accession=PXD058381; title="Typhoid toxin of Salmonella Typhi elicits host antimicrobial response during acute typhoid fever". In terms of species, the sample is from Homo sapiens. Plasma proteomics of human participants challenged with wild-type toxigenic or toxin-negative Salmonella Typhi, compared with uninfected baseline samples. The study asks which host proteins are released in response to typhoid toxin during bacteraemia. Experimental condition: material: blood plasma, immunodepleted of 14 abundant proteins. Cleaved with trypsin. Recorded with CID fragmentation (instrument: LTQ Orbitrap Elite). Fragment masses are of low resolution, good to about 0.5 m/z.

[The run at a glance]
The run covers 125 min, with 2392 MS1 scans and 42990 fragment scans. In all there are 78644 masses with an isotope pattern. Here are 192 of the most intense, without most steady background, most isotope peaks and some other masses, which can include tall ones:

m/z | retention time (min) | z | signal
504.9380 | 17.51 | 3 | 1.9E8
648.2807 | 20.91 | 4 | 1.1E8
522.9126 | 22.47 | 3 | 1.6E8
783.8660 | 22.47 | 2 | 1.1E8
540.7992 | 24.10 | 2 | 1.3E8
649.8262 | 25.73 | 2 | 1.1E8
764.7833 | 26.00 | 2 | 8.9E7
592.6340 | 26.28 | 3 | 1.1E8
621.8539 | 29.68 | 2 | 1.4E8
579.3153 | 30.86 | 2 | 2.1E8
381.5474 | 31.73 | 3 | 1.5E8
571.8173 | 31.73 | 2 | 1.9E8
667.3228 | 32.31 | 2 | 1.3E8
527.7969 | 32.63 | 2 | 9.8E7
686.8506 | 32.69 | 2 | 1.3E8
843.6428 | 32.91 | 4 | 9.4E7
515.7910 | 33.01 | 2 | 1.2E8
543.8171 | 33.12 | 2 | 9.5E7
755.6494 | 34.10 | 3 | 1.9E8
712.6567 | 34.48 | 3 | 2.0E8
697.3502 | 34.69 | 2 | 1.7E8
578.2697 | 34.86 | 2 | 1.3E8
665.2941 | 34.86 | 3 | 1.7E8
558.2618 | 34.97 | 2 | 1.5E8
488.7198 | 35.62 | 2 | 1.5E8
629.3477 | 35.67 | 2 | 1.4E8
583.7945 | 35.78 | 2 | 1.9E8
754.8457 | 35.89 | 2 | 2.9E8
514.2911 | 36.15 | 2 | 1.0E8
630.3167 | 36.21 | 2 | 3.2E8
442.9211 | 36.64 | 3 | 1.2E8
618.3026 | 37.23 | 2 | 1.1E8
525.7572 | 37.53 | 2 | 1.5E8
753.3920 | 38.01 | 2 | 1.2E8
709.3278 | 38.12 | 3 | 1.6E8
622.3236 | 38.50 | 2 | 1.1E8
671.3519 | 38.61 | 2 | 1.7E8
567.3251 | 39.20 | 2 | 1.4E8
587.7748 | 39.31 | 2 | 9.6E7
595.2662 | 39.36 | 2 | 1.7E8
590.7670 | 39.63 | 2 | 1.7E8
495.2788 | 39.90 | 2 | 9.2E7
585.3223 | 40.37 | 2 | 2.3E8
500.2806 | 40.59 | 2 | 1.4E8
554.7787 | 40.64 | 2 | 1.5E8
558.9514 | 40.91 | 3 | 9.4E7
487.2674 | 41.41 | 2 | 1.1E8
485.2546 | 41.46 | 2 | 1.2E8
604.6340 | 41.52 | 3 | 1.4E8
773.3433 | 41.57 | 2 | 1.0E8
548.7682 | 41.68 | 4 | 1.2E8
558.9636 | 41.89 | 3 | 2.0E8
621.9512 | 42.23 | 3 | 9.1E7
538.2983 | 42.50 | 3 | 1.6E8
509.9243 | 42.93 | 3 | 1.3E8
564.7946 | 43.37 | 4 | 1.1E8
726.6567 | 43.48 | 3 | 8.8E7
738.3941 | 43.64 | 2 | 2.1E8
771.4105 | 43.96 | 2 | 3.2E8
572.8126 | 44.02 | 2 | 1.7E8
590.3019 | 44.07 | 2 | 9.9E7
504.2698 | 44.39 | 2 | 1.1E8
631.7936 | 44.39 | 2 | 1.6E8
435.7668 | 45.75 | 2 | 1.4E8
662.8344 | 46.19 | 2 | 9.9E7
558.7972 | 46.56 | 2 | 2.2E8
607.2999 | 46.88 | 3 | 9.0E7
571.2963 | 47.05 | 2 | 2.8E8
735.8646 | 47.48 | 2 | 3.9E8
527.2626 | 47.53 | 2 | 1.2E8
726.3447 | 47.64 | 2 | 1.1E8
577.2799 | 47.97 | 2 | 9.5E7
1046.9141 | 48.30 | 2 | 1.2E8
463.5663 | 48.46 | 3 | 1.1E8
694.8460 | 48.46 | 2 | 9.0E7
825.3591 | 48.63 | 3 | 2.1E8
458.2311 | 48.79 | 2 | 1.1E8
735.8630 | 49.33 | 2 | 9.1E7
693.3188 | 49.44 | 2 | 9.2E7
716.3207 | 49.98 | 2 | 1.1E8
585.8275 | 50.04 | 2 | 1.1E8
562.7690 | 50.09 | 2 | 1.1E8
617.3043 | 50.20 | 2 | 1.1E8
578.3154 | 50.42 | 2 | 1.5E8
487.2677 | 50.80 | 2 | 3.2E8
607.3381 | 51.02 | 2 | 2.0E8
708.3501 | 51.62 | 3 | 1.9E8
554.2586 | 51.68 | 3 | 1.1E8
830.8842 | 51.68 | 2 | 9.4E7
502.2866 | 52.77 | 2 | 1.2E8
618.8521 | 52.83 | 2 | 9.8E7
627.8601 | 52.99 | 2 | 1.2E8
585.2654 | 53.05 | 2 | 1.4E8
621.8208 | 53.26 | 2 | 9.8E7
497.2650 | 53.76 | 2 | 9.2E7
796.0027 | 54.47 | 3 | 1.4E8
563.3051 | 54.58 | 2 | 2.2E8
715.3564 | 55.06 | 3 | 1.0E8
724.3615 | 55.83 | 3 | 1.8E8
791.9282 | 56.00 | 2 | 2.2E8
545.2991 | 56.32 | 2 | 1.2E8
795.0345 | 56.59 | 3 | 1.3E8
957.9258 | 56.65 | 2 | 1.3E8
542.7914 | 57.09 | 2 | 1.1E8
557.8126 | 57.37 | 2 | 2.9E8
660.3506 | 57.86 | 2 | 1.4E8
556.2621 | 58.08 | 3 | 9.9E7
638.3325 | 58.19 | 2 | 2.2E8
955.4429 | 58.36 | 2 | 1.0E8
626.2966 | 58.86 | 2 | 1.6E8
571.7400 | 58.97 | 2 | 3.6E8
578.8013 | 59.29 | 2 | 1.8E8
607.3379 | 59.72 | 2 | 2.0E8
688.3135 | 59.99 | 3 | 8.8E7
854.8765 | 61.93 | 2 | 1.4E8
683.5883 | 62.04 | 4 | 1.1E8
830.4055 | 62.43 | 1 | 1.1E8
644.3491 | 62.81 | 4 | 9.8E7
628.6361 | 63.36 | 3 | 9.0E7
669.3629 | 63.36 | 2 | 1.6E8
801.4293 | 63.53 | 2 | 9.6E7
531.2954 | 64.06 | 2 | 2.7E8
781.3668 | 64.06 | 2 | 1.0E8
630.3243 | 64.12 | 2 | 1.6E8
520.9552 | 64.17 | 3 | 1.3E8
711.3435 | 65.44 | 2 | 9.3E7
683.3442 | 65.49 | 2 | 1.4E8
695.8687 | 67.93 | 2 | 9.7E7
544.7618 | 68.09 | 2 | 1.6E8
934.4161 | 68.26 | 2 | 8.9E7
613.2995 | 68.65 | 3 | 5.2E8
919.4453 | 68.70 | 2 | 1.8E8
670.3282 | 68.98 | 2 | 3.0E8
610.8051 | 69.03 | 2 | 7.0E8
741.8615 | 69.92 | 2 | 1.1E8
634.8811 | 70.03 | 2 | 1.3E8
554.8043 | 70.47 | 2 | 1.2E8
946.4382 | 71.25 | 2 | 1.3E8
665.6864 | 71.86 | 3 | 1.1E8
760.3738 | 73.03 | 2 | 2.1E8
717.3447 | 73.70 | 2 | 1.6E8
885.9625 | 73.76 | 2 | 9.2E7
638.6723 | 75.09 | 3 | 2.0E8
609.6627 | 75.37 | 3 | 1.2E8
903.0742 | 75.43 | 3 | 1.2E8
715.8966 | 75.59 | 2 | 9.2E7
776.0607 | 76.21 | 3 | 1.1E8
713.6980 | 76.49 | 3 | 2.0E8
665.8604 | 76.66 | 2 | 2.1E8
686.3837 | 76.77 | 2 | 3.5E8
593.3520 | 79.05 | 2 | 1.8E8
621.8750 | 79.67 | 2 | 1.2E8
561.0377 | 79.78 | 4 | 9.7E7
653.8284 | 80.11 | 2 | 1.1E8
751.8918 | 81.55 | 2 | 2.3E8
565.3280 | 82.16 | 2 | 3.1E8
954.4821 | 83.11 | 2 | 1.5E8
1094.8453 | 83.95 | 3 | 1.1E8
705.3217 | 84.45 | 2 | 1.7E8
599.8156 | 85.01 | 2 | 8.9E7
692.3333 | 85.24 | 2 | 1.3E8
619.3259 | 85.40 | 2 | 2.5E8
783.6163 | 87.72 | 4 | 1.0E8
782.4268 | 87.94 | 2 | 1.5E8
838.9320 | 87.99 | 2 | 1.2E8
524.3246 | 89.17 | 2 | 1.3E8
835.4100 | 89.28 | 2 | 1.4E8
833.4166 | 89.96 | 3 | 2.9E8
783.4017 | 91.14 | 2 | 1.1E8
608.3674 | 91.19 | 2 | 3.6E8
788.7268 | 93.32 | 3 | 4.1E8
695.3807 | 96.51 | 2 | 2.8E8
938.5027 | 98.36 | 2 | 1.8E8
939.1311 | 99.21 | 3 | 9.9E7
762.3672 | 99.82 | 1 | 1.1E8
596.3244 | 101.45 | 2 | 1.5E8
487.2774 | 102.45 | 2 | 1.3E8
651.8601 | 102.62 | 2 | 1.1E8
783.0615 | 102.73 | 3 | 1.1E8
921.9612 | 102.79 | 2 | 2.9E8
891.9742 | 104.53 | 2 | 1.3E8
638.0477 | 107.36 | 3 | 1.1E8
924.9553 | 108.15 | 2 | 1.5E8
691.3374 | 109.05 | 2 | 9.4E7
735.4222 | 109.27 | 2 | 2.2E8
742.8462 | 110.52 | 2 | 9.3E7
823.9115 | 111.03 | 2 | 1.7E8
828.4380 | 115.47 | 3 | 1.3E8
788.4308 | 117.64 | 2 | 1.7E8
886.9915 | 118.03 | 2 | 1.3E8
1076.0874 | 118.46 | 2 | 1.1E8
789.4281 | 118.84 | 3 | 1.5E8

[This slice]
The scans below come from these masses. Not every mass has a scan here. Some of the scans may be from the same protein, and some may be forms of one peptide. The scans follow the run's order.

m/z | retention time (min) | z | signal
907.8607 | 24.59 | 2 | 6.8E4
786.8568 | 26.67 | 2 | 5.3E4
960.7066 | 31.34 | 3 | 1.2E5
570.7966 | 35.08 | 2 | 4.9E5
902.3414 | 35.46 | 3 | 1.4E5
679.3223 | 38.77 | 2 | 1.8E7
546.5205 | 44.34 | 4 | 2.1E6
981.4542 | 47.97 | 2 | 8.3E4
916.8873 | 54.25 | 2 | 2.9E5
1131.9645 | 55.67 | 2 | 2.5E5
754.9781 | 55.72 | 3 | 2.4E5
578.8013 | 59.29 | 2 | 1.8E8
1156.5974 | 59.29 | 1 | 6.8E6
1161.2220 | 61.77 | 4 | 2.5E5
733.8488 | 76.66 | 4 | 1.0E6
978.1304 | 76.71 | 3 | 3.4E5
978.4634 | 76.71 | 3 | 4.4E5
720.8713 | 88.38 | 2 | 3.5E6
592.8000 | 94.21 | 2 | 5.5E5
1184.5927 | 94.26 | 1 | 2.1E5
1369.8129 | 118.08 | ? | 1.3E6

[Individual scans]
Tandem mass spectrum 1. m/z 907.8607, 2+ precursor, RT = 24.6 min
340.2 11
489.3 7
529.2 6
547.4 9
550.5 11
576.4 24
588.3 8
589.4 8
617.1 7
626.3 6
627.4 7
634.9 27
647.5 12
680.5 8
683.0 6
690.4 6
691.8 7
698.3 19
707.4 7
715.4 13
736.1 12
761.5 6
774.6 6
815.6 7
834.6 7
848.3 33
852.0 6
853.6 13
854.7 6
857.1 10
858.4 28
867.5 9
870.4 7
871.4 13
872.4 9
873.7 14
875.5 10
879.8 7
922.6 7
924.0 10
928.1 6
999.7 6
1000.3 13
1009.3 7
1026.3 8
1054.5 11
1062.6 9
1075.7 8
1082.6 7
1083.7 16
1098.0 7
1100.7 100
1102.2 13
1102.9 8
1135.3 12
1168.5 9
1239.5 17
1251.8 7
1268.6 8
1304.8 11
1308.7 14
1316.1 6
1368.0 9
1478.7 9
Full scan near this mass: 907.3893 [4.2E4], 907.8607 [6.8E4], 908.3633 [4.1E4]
Ions assigned: [(1100.7, "y11"), (634.9, "y13++"), (576.4, "y5"), (698.3, "b6-NH3"), (1239.5, "b12"), (1308.7, "b13-H2O"), (715.4, "b6"), (647.5, "y6"), (1054.5, "b9"), (875.5, "y9"), (547.4, "b4"), (1168.5, "b11"), (1268.6, "y13"), (1082.6, "y11-H2O"), (1251.8, "y13-NH3"), (922.6, "b8-H2O"), (489.3, "y4"), (627.4, "b5-NH3"), (683.0, "y14-H2O++"), (626.3, "b5-H2O"), (529.2, "b4-H2O"), (761.5, "y8")]
Proposed peptide: (fo)-EC(cam)DNPAPQNGGASC(cam)PGR
Estimated probability: 85%
Other candidates: none

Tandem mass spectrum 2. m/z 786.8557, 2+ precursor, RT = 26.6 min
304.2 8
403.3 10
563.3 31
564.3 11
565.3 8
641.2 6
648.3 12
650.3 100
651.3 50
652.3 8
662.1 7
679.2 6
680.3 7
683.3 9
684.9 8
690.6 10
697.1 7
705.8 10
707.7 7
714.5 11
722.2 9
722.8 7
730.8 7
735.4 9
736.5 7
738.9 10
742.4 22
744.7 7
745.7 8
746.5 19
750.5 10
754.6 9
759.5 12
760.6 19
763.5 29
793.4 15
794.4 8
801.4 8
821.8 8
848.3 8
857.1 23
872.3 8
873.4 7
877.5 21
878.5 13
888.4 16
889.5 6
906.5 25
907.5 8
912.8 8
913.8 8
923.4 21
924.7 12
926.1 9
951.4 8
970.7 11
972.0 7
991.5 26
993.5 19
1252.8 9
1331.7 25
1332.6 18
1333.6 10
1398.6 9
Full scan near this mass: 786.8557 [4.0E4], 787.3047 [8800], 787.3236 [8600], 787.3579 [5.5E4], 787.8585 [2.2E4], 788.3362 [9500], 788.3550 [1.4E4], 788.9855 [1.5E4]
Ions assigned: [(650.3, "y5"), (651.3, "y5 M+1"), (563.3, "y4"), (763.5, "y6"), (991.5, "y8"), (1331.7, "y11"), (906.5, "b8-NH3"), (877.5, "y7"), (923.4, "b8"), (993.5, "b9-NH3"), (1332.6, "y11 M+1"), (793.4, "b7-NH3"), (878.5, "y7 M+1"), (403.3, "y3"), (1398.6, "b12"), (794.4, "b7-NH3 M+1"), (304.2, "y2"), (907.5, "b8-NH3 M+1"), (679.2, "b6-NH3")]
Proposed peptide: LQN(-nh3)NENNISC(cam)VER
Estimated probability: 35%
Other candidates: LQNN(-nh3)ENNISC(cam)VER (35%)
These differ only in where the modification sits.

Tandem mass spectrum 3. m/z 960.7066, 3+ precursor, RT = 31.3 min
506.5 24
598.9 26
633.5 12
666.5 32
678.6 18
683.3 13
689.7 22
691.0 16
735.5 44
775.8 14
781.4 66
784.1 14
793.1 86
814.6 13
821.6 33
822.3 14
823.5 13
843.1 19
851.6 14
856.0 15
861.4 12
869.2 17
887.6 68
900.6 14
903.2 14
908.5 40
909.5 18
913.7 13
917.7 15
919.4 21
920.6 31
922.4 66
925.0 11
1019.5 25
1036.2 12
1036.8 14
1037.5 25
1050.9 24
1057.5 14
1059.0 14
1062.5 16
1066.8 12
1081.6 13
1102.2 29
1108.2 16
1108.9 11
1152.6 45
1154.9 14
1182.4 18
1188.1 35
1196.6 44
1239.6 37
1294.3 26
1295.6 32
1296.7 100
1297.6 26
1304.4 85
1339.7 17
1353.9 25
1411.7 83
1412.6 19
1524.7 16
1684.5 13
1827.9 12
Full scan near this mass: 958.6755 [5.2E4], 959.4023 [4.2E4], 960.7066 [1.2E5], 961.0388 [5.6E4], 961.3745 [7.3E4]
Ions assigned: [(1296.7, "y11"), (793.1, "b13++"), (1304.4, "b22++"), (1411.7, "y12"), (922.4, "b16++"), (1152.6, "y9"), (735.5, "b12++"), (1196.6, "b10"), (908.5, "y7"), (1239.6, "y10"), (1188.1, "y20++"), (821.6, "b14++"), (666.5, "b5"), (1102.2, "b19++"), (1294.3, "y22++"), (598.9, "b10++"), (1297.6, "y11 M+1"), (1019.5, "y8-H2O"), (1037.5, "y8"), (1353.9, "b23++ or y23-H2O++"), (506.5, "b4"), (1412.6, "y12 M+1"), (843.1, "y14++"), (909.5, "y7 M+1"), (1182.4, "b20++"), (1339.7, "b11-NH3"), (1108.2, "y19++"), (1524.7, "y13"), (856.0, "b15-H2O++"), (900.6, "y15++"), (784.1, "b13-H2O++"), (913.7, "b16-H2O++"), (1081.6, "b9")]
Proposed peptide: RHLVC(cam)N(deam)GDQDC(cam)LDGSDEDDC(cam)EDVR
Estimated probability: 85%
Other candidates: RHLVC(cam)NGDQ(deam)DC(cam)LDGSDEDDC(cam)EDVR (10%)
These differ only in where the modification sits.

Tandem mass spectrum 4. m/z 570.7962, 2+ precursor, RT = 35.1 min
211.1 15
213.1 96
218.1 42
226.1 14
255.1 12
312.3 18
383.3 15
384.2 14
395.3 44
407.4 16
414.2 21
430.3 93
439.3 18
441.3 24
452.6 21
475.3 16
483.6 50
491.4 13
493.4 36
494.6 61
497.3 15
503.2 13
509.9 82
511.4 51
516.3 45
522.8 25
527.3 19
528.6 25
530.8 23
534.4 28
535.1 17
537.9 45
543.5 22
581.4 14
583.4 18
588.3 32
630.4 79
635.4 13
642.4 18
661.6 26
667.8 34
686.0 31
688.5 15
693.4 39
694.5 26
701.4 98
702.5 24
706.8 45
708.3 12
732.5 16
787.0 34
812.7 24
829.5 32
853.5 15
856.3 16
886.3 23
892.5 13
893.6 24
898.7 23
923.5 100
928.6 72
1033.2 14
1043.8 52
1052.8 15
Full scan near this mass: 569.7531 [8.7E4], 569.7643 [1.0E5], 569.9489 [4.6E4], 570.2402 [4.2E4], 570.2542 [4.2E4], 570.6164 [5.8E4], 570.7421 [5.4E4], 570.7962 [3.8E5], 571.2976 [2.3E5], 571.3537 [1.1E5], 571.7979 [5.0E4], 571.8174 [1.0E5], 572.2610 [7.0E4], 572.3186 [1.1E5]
Ions assigned: [(923.5, "b9"), (701.4, "y7"), (213.1, "b2"), (430.3, "y4"), (630.4, "y6"), (928.6, "y9"), (1043.8, "y10"), (511.4, "b5"), (218.1, "y2"), (693.4, "b7-H2O"), (493.4, "b5-H2O"), (829.5, "y8"), (702.5, "y7 M+1"), (543.5, "y5"), (312.3, "b3"), (581.4, "b6-NH3")]
Proposed peptide: PDVQASLPDAK
Estimated probability: 99%
Other candidates: none

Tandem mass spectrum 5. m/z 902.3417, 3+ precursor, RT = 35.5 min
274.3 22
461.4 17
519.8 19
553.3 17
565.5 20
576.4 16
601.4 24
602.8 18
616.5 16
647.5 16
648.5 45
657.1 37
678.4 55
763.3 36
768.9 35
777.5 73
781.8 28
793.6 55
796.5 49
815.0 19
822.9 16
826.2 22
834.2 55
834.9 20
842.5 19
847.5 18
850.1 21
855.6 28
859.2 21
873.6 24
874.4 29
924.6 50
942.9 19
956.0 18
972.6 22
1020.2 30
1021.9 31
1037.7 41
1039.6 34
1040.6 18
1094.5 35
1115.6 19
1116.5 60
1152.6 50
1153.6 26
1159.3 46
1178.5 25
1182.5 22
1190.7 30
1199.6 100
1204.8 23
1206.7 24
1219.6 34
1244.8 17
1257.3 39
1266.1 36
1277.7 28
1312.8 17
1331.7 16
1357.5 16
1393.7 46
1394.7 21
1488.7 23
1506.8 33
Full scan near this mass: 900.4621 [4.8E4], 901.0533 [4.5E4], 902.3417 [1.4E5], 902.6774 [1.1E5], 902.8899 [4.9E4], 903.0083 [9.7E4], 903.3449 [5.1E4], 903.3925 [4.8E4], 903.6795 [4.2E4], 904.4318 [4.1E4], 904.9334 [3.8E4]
Relative to scan 3, this peptide measures about 175.09 Da lighter. The peaks in common include scan 3's y8 and y9. Moved by the same mass, divided by the ion's charge: scan 3's b16++ to 834.9 (b15++ here), b20++ to 1094.5 (b19++ here).
Ions assigned: [(1199.6, "b10"), (777.5, "b14++"), (793.6, "y6"), (678.4, "y5"), (834.2, "y14++"), (1152.6, "y9"), (924.6, "b8"), (796.5, "b7"), (1393.7, "y12"), (1159.3, "b20++"), (1037.7, "y8"), (1257.3, "b22-H2O++"), (657.1, "b11++"), (1266.1, "b22++"), (1094.5, "b19++"), (1039.6, "b9"), (1506.8, "y13"), (1153.6, "y9 M+1"), (1178.5, "y20++"), (826.2, "b15-H2O++"), (274.3, "y2"), (1394.7, "y12 M+1"), (834.9, "b15++"), (1040.6, "b9 M+1"), (1312.8, "b11")]
Proposed peptide: HLVC(cam)NGDQDC(cam)LD(-h2o)GSDEDDC(cam)EDVR
Estimated probability: 65%
Other candidates: HLVC(cam)NGDQDC(cam)LDGS(-h2o)DEDDC(cam)EDVR (15%)
These differ only in where the modification sits.

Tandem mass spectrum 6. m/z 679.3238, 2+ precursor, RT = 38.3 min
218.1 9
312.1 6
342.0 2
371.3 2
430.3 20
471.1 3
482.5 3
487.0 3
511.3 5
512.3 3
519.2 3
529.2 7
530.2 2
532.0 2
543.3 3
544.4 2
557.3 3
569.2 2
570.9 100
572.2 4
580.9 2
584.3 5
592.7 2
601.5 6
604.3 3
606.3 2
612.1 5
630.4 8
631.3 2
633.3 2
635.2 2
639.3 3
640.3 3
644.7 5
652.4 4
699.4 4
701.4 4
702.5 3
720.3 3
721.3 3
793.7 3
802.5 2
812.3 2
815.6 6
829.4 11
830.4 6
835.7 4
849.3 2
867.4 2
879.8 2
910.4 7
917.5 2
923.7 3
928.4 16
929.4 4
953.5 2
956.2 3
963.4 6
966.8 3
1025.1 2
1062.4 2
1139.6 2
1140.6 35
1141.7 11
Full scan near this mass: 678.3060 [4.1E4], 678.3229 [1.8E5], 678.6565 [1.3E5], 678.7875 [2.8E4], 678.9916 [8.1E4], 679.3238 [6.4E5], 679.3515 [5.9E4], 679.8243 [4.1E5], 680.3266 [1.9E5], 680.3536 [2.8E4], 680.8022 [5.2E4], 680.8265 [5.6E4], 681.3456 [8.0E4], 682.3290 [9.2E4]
Compared with scan 4, this peptide measures about 217.06 Da heavier. Shared peaks include that scan's y5, y6, y7 and y8. Moved by the same mass: scan 4's b3 to 529.2 (b5 here).
Ions assigned: [(570.9, "y11++"), (1140.6, "y11"), (430.3, "y4 or b4"), (928.4, "b9"), (1141.7, "y11 M+1"), (829.4, "y8"), (218.1, "b2 or y2"), (630.4, "y6"), (529.2, "b5"), (910.4, "b9-H2O"), (830.4, "y8 M+1"), (511.3, "b5-H2O"), (929.4, "b9 M+1"), (701.4, "y7"), (543.3, "y5"), (640.3, "b6-NH3"), (639.3, "b6-H2O"), (631.3, "y6 M+1"), (530.2, "b5 M+1")]
Proposed peptide: GC(cam)PDVQASLPDAK
Estimated probability: 99%
Other candidates: none

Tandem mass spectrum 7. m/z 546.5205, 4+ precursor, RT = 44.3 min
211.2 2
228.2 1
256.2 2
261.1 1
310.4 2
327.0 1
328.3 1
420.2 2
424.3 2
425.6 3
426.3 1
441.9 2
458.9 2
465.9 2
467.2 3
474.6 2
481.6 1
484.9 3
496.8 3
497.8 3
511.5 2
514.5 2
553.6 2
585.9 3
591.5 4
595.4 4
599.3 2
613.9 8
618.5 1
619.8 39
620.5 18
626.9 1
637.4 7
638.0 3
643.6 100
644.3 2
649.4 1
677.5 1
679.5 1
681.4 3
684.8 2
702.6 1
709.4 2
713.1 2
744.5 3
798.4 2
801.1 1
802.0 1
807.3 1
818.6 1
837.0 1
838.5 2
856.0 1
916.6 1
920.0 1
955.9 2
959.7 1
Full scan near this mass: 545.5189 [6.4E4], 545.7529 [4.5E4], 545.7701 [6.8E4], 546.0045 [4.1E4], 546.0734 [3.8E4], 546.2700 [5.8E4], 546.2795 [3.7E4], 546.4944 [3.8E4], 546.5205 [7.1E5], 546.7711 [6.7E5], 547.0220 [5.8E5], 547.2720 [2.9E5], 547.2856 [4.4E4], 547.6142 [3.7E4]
Ions assigned: [(643.6, "y11++"), (619.8, "b11++"), (595.4, "y10++"), (744.5, "y6-NH3"), (497.8, "b9++")]
Proposed peptide: FDTFSSLVPEDSPHVGHRR
Estimated probability: 90%
Other candidates: none

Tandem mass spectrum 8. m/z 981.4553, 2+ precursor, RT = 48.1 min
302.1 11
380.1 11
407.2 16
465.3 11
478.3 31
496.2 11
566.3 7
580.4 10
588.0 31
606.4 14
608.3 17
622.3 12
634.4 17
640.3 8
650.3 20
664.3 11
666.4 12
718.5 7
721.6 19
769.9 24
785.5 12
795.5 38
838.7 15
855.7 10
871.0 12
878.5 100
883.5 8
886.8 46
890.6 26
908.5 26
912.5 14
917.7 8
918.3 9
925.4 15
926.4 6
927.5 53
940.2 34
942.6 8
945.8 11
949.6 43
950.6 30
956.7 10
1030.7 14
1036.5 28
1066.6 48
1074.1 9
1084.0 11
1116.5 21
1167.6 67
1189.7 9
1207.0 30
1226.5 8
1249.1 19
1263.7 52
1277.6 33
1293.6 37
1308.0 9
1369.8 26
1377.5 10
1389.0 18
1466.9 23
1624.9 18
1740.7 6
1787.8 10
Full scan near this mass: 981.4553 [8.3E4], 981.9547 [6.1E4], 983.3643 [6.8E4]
Ions assigned: [(878.5, "y8"), (1167.6, "y11"), (1066.6, "b10-H2O"), (949.6, "y9"), (795.5, "b7"), (1277.6, "b12-H2O"), (478.3, "b5-H2O"), (950.6, "y9 M+1"), (1036.5, "y10"), (908.5, "b8-H2O"), (1624.9, "y15"), (407.2, "b4-H2O"), (496.2, "b5"), (664.3, "b6-H2O"), (1787.8, "b17"), (580.4, "y5")]
Proposed peptide: (fo)-HTASAWLMSAPNSGPHNR
Estimated probability: 55%
Other candidates: HT(fo)ASAWLMSAPNSGPHNR (15%); HTAS(fo)AWLMSAPNSGPHNR (10%)
These differ only in where the modification sits.

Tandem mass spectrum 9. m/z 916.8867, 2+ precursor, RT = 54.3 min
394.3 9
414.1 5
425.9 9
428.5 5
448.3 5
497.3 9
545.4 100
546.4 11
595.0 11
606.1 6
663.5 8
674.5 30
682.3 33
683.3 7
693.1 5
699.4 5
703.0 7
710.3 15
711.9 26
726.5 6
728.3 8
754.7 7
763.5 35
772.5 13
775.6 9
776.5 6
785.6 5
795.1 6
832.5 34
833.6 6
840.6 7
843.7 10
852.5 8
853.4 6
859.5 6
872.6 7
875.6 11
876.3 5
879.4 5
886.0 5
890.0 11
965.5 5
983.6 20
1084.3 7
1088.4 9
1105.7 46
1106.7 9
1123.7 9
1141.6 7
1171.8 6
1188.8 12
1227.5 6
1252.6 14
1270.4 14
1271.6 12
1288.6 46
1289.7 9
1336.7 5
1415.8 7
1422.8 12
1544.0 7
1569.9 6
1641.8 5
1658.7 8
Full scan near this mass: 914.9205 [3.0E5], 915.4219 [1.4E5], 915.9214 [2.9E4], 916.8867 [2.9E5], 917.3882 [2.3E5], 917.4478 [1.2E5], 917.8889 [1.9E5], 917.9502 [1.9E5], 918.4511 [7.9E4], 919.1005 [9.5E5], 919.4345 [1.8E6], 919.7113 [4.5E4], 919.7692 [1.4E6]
Ions assigned: [(545.4, "y4"), (1288.6, "b12"), (1105.7, "y9"), (763.5, "y14-H2O++"), (832.5, "y7"), (674.5, "y5"), (983.6, "b9-H2O"), (710.3, "b7-H2O"), (772.5, "y14++"), (546.4, "y4 M+1"), (1289.7, "b12 M+1"), (1106.7, "y9 M+1"), (775.6, "y6"), (852.5, "y15++"), (728.3, "b7"), (1658.7, "b15"), (1141.6, "b11-H2O"), (1544.0, "y14"), (1415.8, "y13"), (776.5, "y6 M+1"), (833.6, "y7 M+1"), (448.3, "y3"), (1641.8, "b15-NH3"), (699.4, "y13-H2O++")]
Proposed peptide: EC(cam)QGN(-nh3)GVWSGTEPIC(cam)R
Estimated probability: 55%
Other candidates: EC(cam)Q(-nh3)GNGVWSGTEPIC(cam)R (10%)
These differ only in where the modification sits.

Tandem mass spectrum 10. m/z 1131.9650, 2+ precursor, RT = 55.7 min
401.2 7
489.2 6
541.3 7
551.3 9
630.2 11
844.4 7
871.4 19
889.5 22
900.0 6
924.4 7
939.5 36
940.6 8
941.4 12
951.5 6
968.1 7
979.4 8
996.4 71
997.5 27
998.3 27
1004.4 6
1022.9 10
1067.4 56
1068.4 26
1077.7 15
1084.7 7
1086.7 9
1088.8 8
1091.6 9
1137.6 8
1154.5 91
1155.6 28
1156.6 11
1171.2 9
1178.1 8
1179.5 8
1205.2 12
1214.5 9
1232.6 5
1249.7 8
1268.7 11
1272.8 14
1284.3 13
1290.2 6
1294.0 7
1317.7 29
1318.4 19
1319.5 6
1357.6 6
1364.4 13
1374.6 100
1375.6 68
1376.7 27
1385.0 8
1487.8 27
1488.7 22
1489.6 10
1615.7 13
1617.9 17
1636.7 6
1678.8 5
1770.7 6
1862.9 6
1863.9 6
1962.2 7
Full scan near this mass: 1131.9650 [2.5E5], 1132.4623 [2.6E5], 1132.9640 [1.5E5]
Ions assigned: [(1374.6, "y13"), (1154.5, "y11"), (996.4, "y9"), (1375.6, "y13 M+1"), (1067.4, "y10"), (939.5, "y8"), (1317.7, "y12"), (1155.6, "y11 M+1"), (997.5, "y9 M+1"), (1487.8, "y14"), (1068.4, "y10 M+1"), (889.5, "b7"), (1488.7, "y14 M+1"), (871.4, "b7-H2O"), (1615.7, "y15"), (630.2, "b5-H2O"), (1091.6, "b9-H2O"), (551.3, "y5"), (940.6, "y8 M+1"), (1249.7, "b11-H2O"), (1179.5, "b10-NH3"), (1137.6, "y11-NH3"), (979.4, "y9-NH3"), (401.2, "b3"), (1863.9, "y17 M+1"), (1862.9, "y17"), (1357.6, "y13-NH3")]
Proposed peptide: (fo)-KEDSC(cam)QLGYSAGPC(cam)MGMTSR
Estimated probability: 85%
Other candidates: none

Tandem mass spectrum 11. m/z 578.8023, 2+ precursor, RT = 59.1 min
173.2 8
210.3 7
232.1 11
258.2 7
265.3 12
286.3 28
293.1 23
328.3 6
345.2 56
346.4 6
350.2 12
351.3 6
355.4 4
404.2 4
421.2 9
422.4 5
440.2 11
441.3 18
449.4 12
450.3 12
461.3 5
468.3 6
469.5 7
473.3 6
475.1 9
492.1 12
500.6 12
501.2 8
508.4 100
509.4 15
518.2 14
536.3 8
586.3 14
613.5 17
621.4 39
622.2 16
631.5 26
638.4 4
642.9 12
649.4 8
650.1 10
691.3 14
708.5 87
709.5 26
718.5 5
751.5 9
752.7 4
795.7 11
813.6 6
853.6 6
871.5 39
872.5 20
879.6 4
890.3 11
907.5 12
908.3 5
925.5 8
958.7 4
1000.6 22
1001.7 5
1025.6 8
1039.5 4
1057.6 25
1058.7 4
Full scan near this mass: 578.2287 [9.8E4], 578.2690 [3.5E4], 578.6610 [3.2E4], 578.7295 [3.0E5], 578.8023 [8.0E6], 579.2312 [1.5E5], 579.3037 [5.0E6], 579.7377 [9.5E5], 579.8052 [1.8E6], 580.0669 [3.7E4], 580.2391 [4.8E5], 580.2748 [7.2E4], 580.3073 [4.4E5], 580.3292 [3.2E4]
Ions assigned: [(508.4, "y4"), (708.5, "y6"), (345.2, "y3"), (871.5, "y7"), (621.4, "y5"), (286.3, "b3"), (709.5, "y6 M+1"), (631.5, "b6-H2O"), (1057.6, "y9"), (1000.6, "y8"), (872.5, "y7 M+1"), (509.4, "y4 M+1"), (907.5, "b8-H2O"), (232.1, "y2"), (421.2, "a4"), (925.5, "b8"), (536.3, "b5"), (649.4, "b6"), (258.2, "a3"), (853.6, "y7-H2O"), (328.3, "y3-NH3"), (1001.7, "y8 M+1"), (1058.7, "y9 M+1"), (1039.5, "y9-H2O")]
Proposed peptide: VGEYSLYIGR
Estimated probability: 99%
Other candidates: none

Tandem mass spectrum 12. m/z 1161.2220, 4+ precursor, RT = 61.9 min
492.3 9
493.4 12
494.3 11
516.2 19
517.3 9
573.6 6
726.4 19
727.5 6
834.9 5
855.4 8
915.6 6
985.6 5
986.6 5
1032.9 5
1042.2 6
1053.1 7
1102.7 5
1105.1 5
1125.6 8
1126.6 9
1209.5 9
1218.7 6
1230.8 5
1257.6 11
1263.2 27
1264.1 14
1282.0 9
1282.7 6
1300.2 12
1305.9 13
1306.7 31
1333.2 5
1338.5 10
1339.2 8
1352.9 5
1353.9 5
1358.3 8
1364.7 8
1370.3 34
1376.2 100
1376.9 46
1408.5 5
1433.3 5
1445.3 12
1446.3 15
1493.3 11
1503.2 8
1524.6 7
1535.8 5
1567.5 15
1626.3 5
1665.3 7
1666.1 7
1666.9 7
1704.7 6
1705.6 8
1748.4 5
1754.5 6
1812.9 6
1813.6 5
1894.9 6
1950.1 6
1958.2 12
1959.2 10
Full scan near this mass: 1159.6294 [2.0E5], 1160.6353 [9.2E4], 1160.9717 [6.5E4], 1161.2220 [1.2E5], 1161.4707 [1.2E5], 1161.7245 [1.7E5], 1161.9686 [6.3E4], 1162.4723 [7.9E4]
Ions assigned: [(1376.2, "b35+++"), (1370.3, "b35-H2O+++ or b35-NH3+++"), (1263.2, "b32+++"), (726.4, "y7"), (516.2, "y5"), (1567.5, "b27++"), (1305.9, "b33+++"), (1445.3, "b25++"), (1958.2, "b33++"), (1338.5, "b34+++"), (1209.5, "y21-H2O++"), (492.3, "b4-H2O"), (855.4, "y8"), (1665.3, "y29++"), (1282.7, "y33+++"), (727.5, "y7 M+1"), (1218.7, "y21++"), (1704.7, "b29++"), (1352.9, "b23++"), (1535.8, "y26++"), (1748.4, "b30++")]
Proposed peptide: HLVC(cam)NGDQDC(cam)LDGSDEDDC(cam)EDVRAIDEDC(cam)SQYEPIPGSQK at M+1
Estimated probability: 90%
Other candidates: none

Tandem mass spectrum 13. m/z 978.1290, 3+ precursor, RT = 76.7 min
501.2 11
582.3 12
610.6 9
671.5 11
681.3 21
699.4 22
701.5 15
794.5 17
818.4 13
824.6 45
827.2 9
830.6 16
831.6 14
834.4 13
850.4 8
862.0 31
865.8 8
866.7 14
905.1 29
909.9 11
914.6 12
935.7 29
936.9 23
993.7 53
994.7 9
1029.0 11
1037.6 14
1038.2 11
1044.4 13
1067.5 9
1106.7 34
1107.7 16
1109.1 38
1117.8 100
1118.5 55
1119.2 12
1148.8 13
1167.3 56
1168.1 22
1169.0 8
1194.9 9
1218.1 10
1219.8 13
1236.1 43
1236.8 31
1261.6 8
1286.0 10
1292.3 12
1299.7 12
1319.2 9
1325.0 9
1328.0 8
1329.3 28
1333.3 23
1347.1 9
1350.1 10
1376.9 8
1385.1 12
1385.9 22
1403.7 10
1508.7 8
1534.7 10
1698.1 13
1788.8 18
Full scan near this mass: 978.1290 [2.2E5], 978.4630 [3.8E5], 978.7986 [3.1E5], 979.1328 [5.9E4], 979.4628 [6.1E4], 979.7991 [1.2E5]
Ions assigned: [(1117.8, "y18++"), (1167.3, "y19++"), (993.7, "y8"), (1236.1, "y20++"), (1106.7, "y9"), (862.0, "y21+++"), (905.1, "b15-H2O++"), (936.9, "y15++"), (699.4, "b6"), (830.6, "y7"), (1107.7, "y9 M+1"), (701.5, "y6"), (1037.6, "y17++"), (1219.8, "y10"), (582.3, "b5-H2O"), (1292.3, "y21++"), (1350.1, "b22++"), (994.7, "y8 M+1"), (1194.9, "b19++"), (610.6, "y10++")]
Proposed peptide: EGYLHVC(cam)SNGLC(cam)C(cam)YLLYERPTLSK
Estimated probability: 99%
Other candidates: none

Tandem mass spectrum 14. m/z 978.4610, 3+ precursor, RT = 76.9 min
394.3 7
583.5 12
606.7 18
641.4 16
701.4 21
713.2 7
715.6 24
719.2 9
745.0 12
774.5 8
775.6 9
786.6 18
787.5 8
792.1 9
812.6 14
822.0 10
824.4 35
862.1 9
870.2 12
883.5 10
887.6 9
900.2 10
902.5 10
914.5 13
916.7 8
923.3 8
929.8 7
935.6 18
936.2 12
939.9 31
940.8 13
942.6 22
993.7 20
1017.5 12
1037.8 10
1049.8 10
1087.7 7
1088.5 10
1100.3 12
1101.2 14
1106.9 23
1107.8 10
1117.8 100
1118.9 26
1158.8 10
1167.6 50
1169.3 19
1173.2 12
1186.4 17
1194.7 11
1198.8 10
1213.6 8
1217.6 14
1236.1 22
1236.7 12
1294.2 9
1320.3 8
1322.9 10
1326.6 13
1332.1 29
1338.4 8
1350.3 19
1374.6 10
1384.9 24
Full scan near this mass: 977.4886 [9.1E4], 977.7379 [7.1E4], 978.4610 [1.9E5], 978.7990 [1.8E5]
Relative to scan 13, this peptide measures about 1.00 Da heavier. Shared peaks include that scan's y8, y9 and y19++.
Ions assigned: [(1167.6, "y19++"), (1106.9, "y9"), (993.7, "y8"), (1186.4, "b19-H2O++"), (812.6, "y7-H2O"), (914.5, "b15++"), (1374.6, "y22++"), (1107.8, "y9 M+1"), (1294.2, "b21++"), (1213.6, "b11-H2O")]
Proposed peptide: EGYLHVC(cam)SN(deam)GLC(cam)C(cam)YLLYERPTLSK
Estimated probability: 90%
Other candidates: none

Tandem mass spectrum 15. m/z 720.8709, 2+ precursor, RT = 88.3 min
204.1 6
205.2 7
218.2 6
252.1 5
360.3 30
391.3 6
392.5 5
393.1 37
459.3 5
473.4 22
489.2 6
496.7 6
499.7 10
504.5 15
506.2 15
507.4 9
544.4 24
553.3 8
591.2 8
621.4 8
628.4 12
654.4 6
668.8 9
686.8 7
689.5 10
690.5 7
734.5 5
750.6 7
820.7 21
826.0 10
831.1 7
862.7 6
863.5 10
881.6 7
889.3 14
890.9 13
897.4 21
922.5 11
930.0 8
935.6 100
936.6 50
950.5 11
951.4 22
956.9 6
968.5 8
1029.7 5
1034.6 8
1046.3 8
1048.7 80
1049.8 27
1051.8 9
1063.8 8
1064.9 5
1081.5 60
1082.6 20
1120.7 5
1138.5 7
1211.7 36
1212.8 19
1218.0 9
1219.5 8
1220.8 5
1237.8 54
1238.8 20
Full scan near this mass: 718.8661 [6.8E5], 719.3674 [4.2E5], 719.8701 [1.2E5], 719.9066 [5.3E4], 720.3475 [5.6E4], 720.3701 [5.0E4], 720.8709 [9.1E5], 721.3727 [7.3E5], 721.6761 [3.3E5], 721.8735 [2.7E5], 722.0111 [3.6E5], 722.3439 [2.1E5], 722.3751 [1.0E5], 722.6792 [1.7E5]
Ions assigned: [(935.6, "y9"), (1048.7, "y10"), (1081.5, "b9"), (1237.8, "b11"), (936.6, "y9 M+1"), (393.1, "b3"), (1211.7, "y11"), (360.3, "y4"), (1049.8, "y10 M+1"), (544.4, "y6"), (951.4, "b8-NH3"), (473.4, "y5"), (820.7, "y8"), (897.4, "b7"), (1238.8, "b11 M+1"), (1082.6, "b9 M+1"), (1212.8, "y11 M+1"), (506.2, "b4"), (950.5, "b8-H2O"), (689.5, "y7-H2O"), (621.4, "b5"), (968.5, "b8"), (1138.5, "b10"), (204.1, "y2"), (489.2, "b4-NH3"), (734.5, "b6"), (1220.8, "b11-NH3"), (1120.7, "b10-H2O"), (459.3, "y9-H2O++")]
Proposed peptide: NDYLDIYAIGVGK
Estimated probability: 99%
Other candidates: none

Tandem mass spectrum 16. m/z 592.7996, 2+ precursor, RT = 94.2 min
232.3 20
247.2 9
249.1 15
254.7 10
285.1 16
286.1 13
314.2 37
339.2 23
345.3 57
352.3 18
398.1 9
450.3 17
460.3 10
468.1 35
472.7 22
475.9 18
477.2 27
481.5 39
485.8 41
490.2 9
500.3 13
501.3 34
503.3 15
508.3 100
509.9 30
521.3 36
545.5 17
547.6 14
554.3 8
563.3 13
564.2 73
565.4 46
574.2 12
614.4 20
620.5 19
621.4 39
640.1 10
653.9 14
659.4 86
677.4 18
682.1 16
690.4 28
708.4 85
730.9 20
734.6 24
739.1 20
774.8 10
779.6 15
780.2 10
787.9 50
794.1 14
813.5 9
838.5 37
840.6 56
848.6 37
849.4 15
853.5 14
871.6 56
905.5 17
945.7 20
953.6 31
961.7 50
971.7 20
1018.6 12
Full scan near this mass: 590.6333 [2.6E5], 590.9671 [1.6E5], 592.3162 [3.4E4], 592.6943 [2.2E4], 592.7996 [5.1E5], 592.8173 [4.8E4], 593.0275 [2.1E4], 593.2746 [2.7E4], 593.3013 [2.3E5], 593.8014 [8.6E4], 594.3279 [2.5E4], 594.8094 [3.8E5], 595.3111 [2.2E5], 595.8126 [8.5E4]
Relative to scan 11, the neutral mass is about 27.99 Da heavier. Recurring here: that scan's y2, y3, y4, y5, y6 and y7. Moved by the same mass: that scan's b3 to 314.2, b5 to 564.2, b6 to 677.4, b8 to 953.6.
Ions assigned: [(508.3, "y4"), (659.4, "b6-H2O"), (708.4, "y6"), (564.2, "b5"), (345.3, "y3"), (871.6, "y7"), (621.4, "y5"), (314.2, "b3"), (953.6, "b8"), (690.4, "y6-H2O"), (477.2, "b4"), (232.3, "y2"), (677.4, "b6"), (853.5, "y7-H2O"), (490.2, "y4-H2O")]
Proposed peptide: (fo)-VGEYSLYIGR
Estimated probability: 85%
Other candidates: none

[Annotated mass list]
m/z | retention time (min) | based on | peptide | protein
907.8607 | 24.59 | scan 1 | (fo)-EC(cam)DNPAPQNGGASC(cam)PGR | C8A
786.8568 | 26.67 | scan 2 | LQN(-nh3)NENNISC(cam)VER (only a guess) | CFHR1 (or a close relative), if the peptide is right
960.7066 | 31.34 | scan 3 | RHLVC(cam)N(deam)GDQDC(cam)LDGSDEDDC(cam)EDVR (site uncertain) | C8A
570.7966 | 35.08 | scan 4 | PDVQASLPDAK | PGLYRP2
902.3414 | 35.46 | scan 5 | HLVC(cam)NGDQDC(cam)LD(-h2o)GSDEDDC(cam)EDVR (uncertain) | C8A, if the peptide is right
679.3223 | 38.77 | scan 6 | GC(cam)PDVQASLPDAK | PGLYRP2
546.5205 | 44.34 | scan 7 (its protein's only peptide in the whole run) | FDTFSSLVPEDSPHVGHRR | KIAA1671 (rests on one peptide)
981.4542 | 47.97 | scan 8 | (fo)-HTASAWLMSAPNSGPHNR (uncertain) | PGLYRP2, if the peptide is right
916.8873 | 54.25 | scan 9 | EC(cam)QGN(-nh3)GVWSGTEPIC(cam)R (uncertain) | C2, if the peptide is right
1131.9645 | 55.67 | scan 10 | (fo)-KEDSC(cam)QLGYSAGPC(cam)MGMTSR | AMBP
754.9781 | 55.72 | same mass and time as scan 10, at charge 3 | (fo)-KEDSC(cam)QLGYSAGPC(cam)MGMTSR | AMBP
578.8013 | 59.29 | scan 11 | VGEYSLYIGR | APCS
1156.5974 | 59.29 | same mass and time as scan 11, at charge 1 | VGEYSLYIGR | APCS
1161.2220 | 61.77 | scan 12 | HLVC(cam)NGDQDC(cam)LDGSDEDDC(cam)EDVRAIDEDC(cam)SQYEPIPGSQK at M+1 | C8A
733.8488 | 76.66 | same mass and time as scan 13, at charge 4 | EGYLHVC(cam)SNGLC(cam)C(cam)YLLYERPTLSK | BTD
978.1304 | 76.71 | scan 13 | EGYLHVC(cam)SNGLC(cam)C(cam)YLLYERPTLSK | BTD
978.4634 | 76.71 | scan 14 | EGYLHVC(cam)SN(deam)GLC(cam)C(cam)YLLYERPTLSK | BTD
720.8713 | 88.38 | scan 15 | NDYLDIYAIGVGK | C2
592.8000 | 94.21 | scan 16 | (fo)-VGEYSLYIGR | APCS
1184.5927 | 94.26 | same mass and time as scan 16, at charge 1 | (fo)-VGEYSLYIGR | APCS
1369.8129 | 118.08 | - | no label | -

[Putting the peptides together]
- Scans 1, 3 and 12: 3 peptides of Complement component C8 alpha chain (C8A, P07357). These scans cover residues 111-151 and 561-577 of its 584 residues. Scan 5 may belong here too.
- Scans 4 and 6: 2 peptides of N-acetylmuramoyl-L-alanine amidase (PGLYRP2, Q96PD5). These scans cover residues 195-207 of its 576 residues. Scan 8 may belong here too.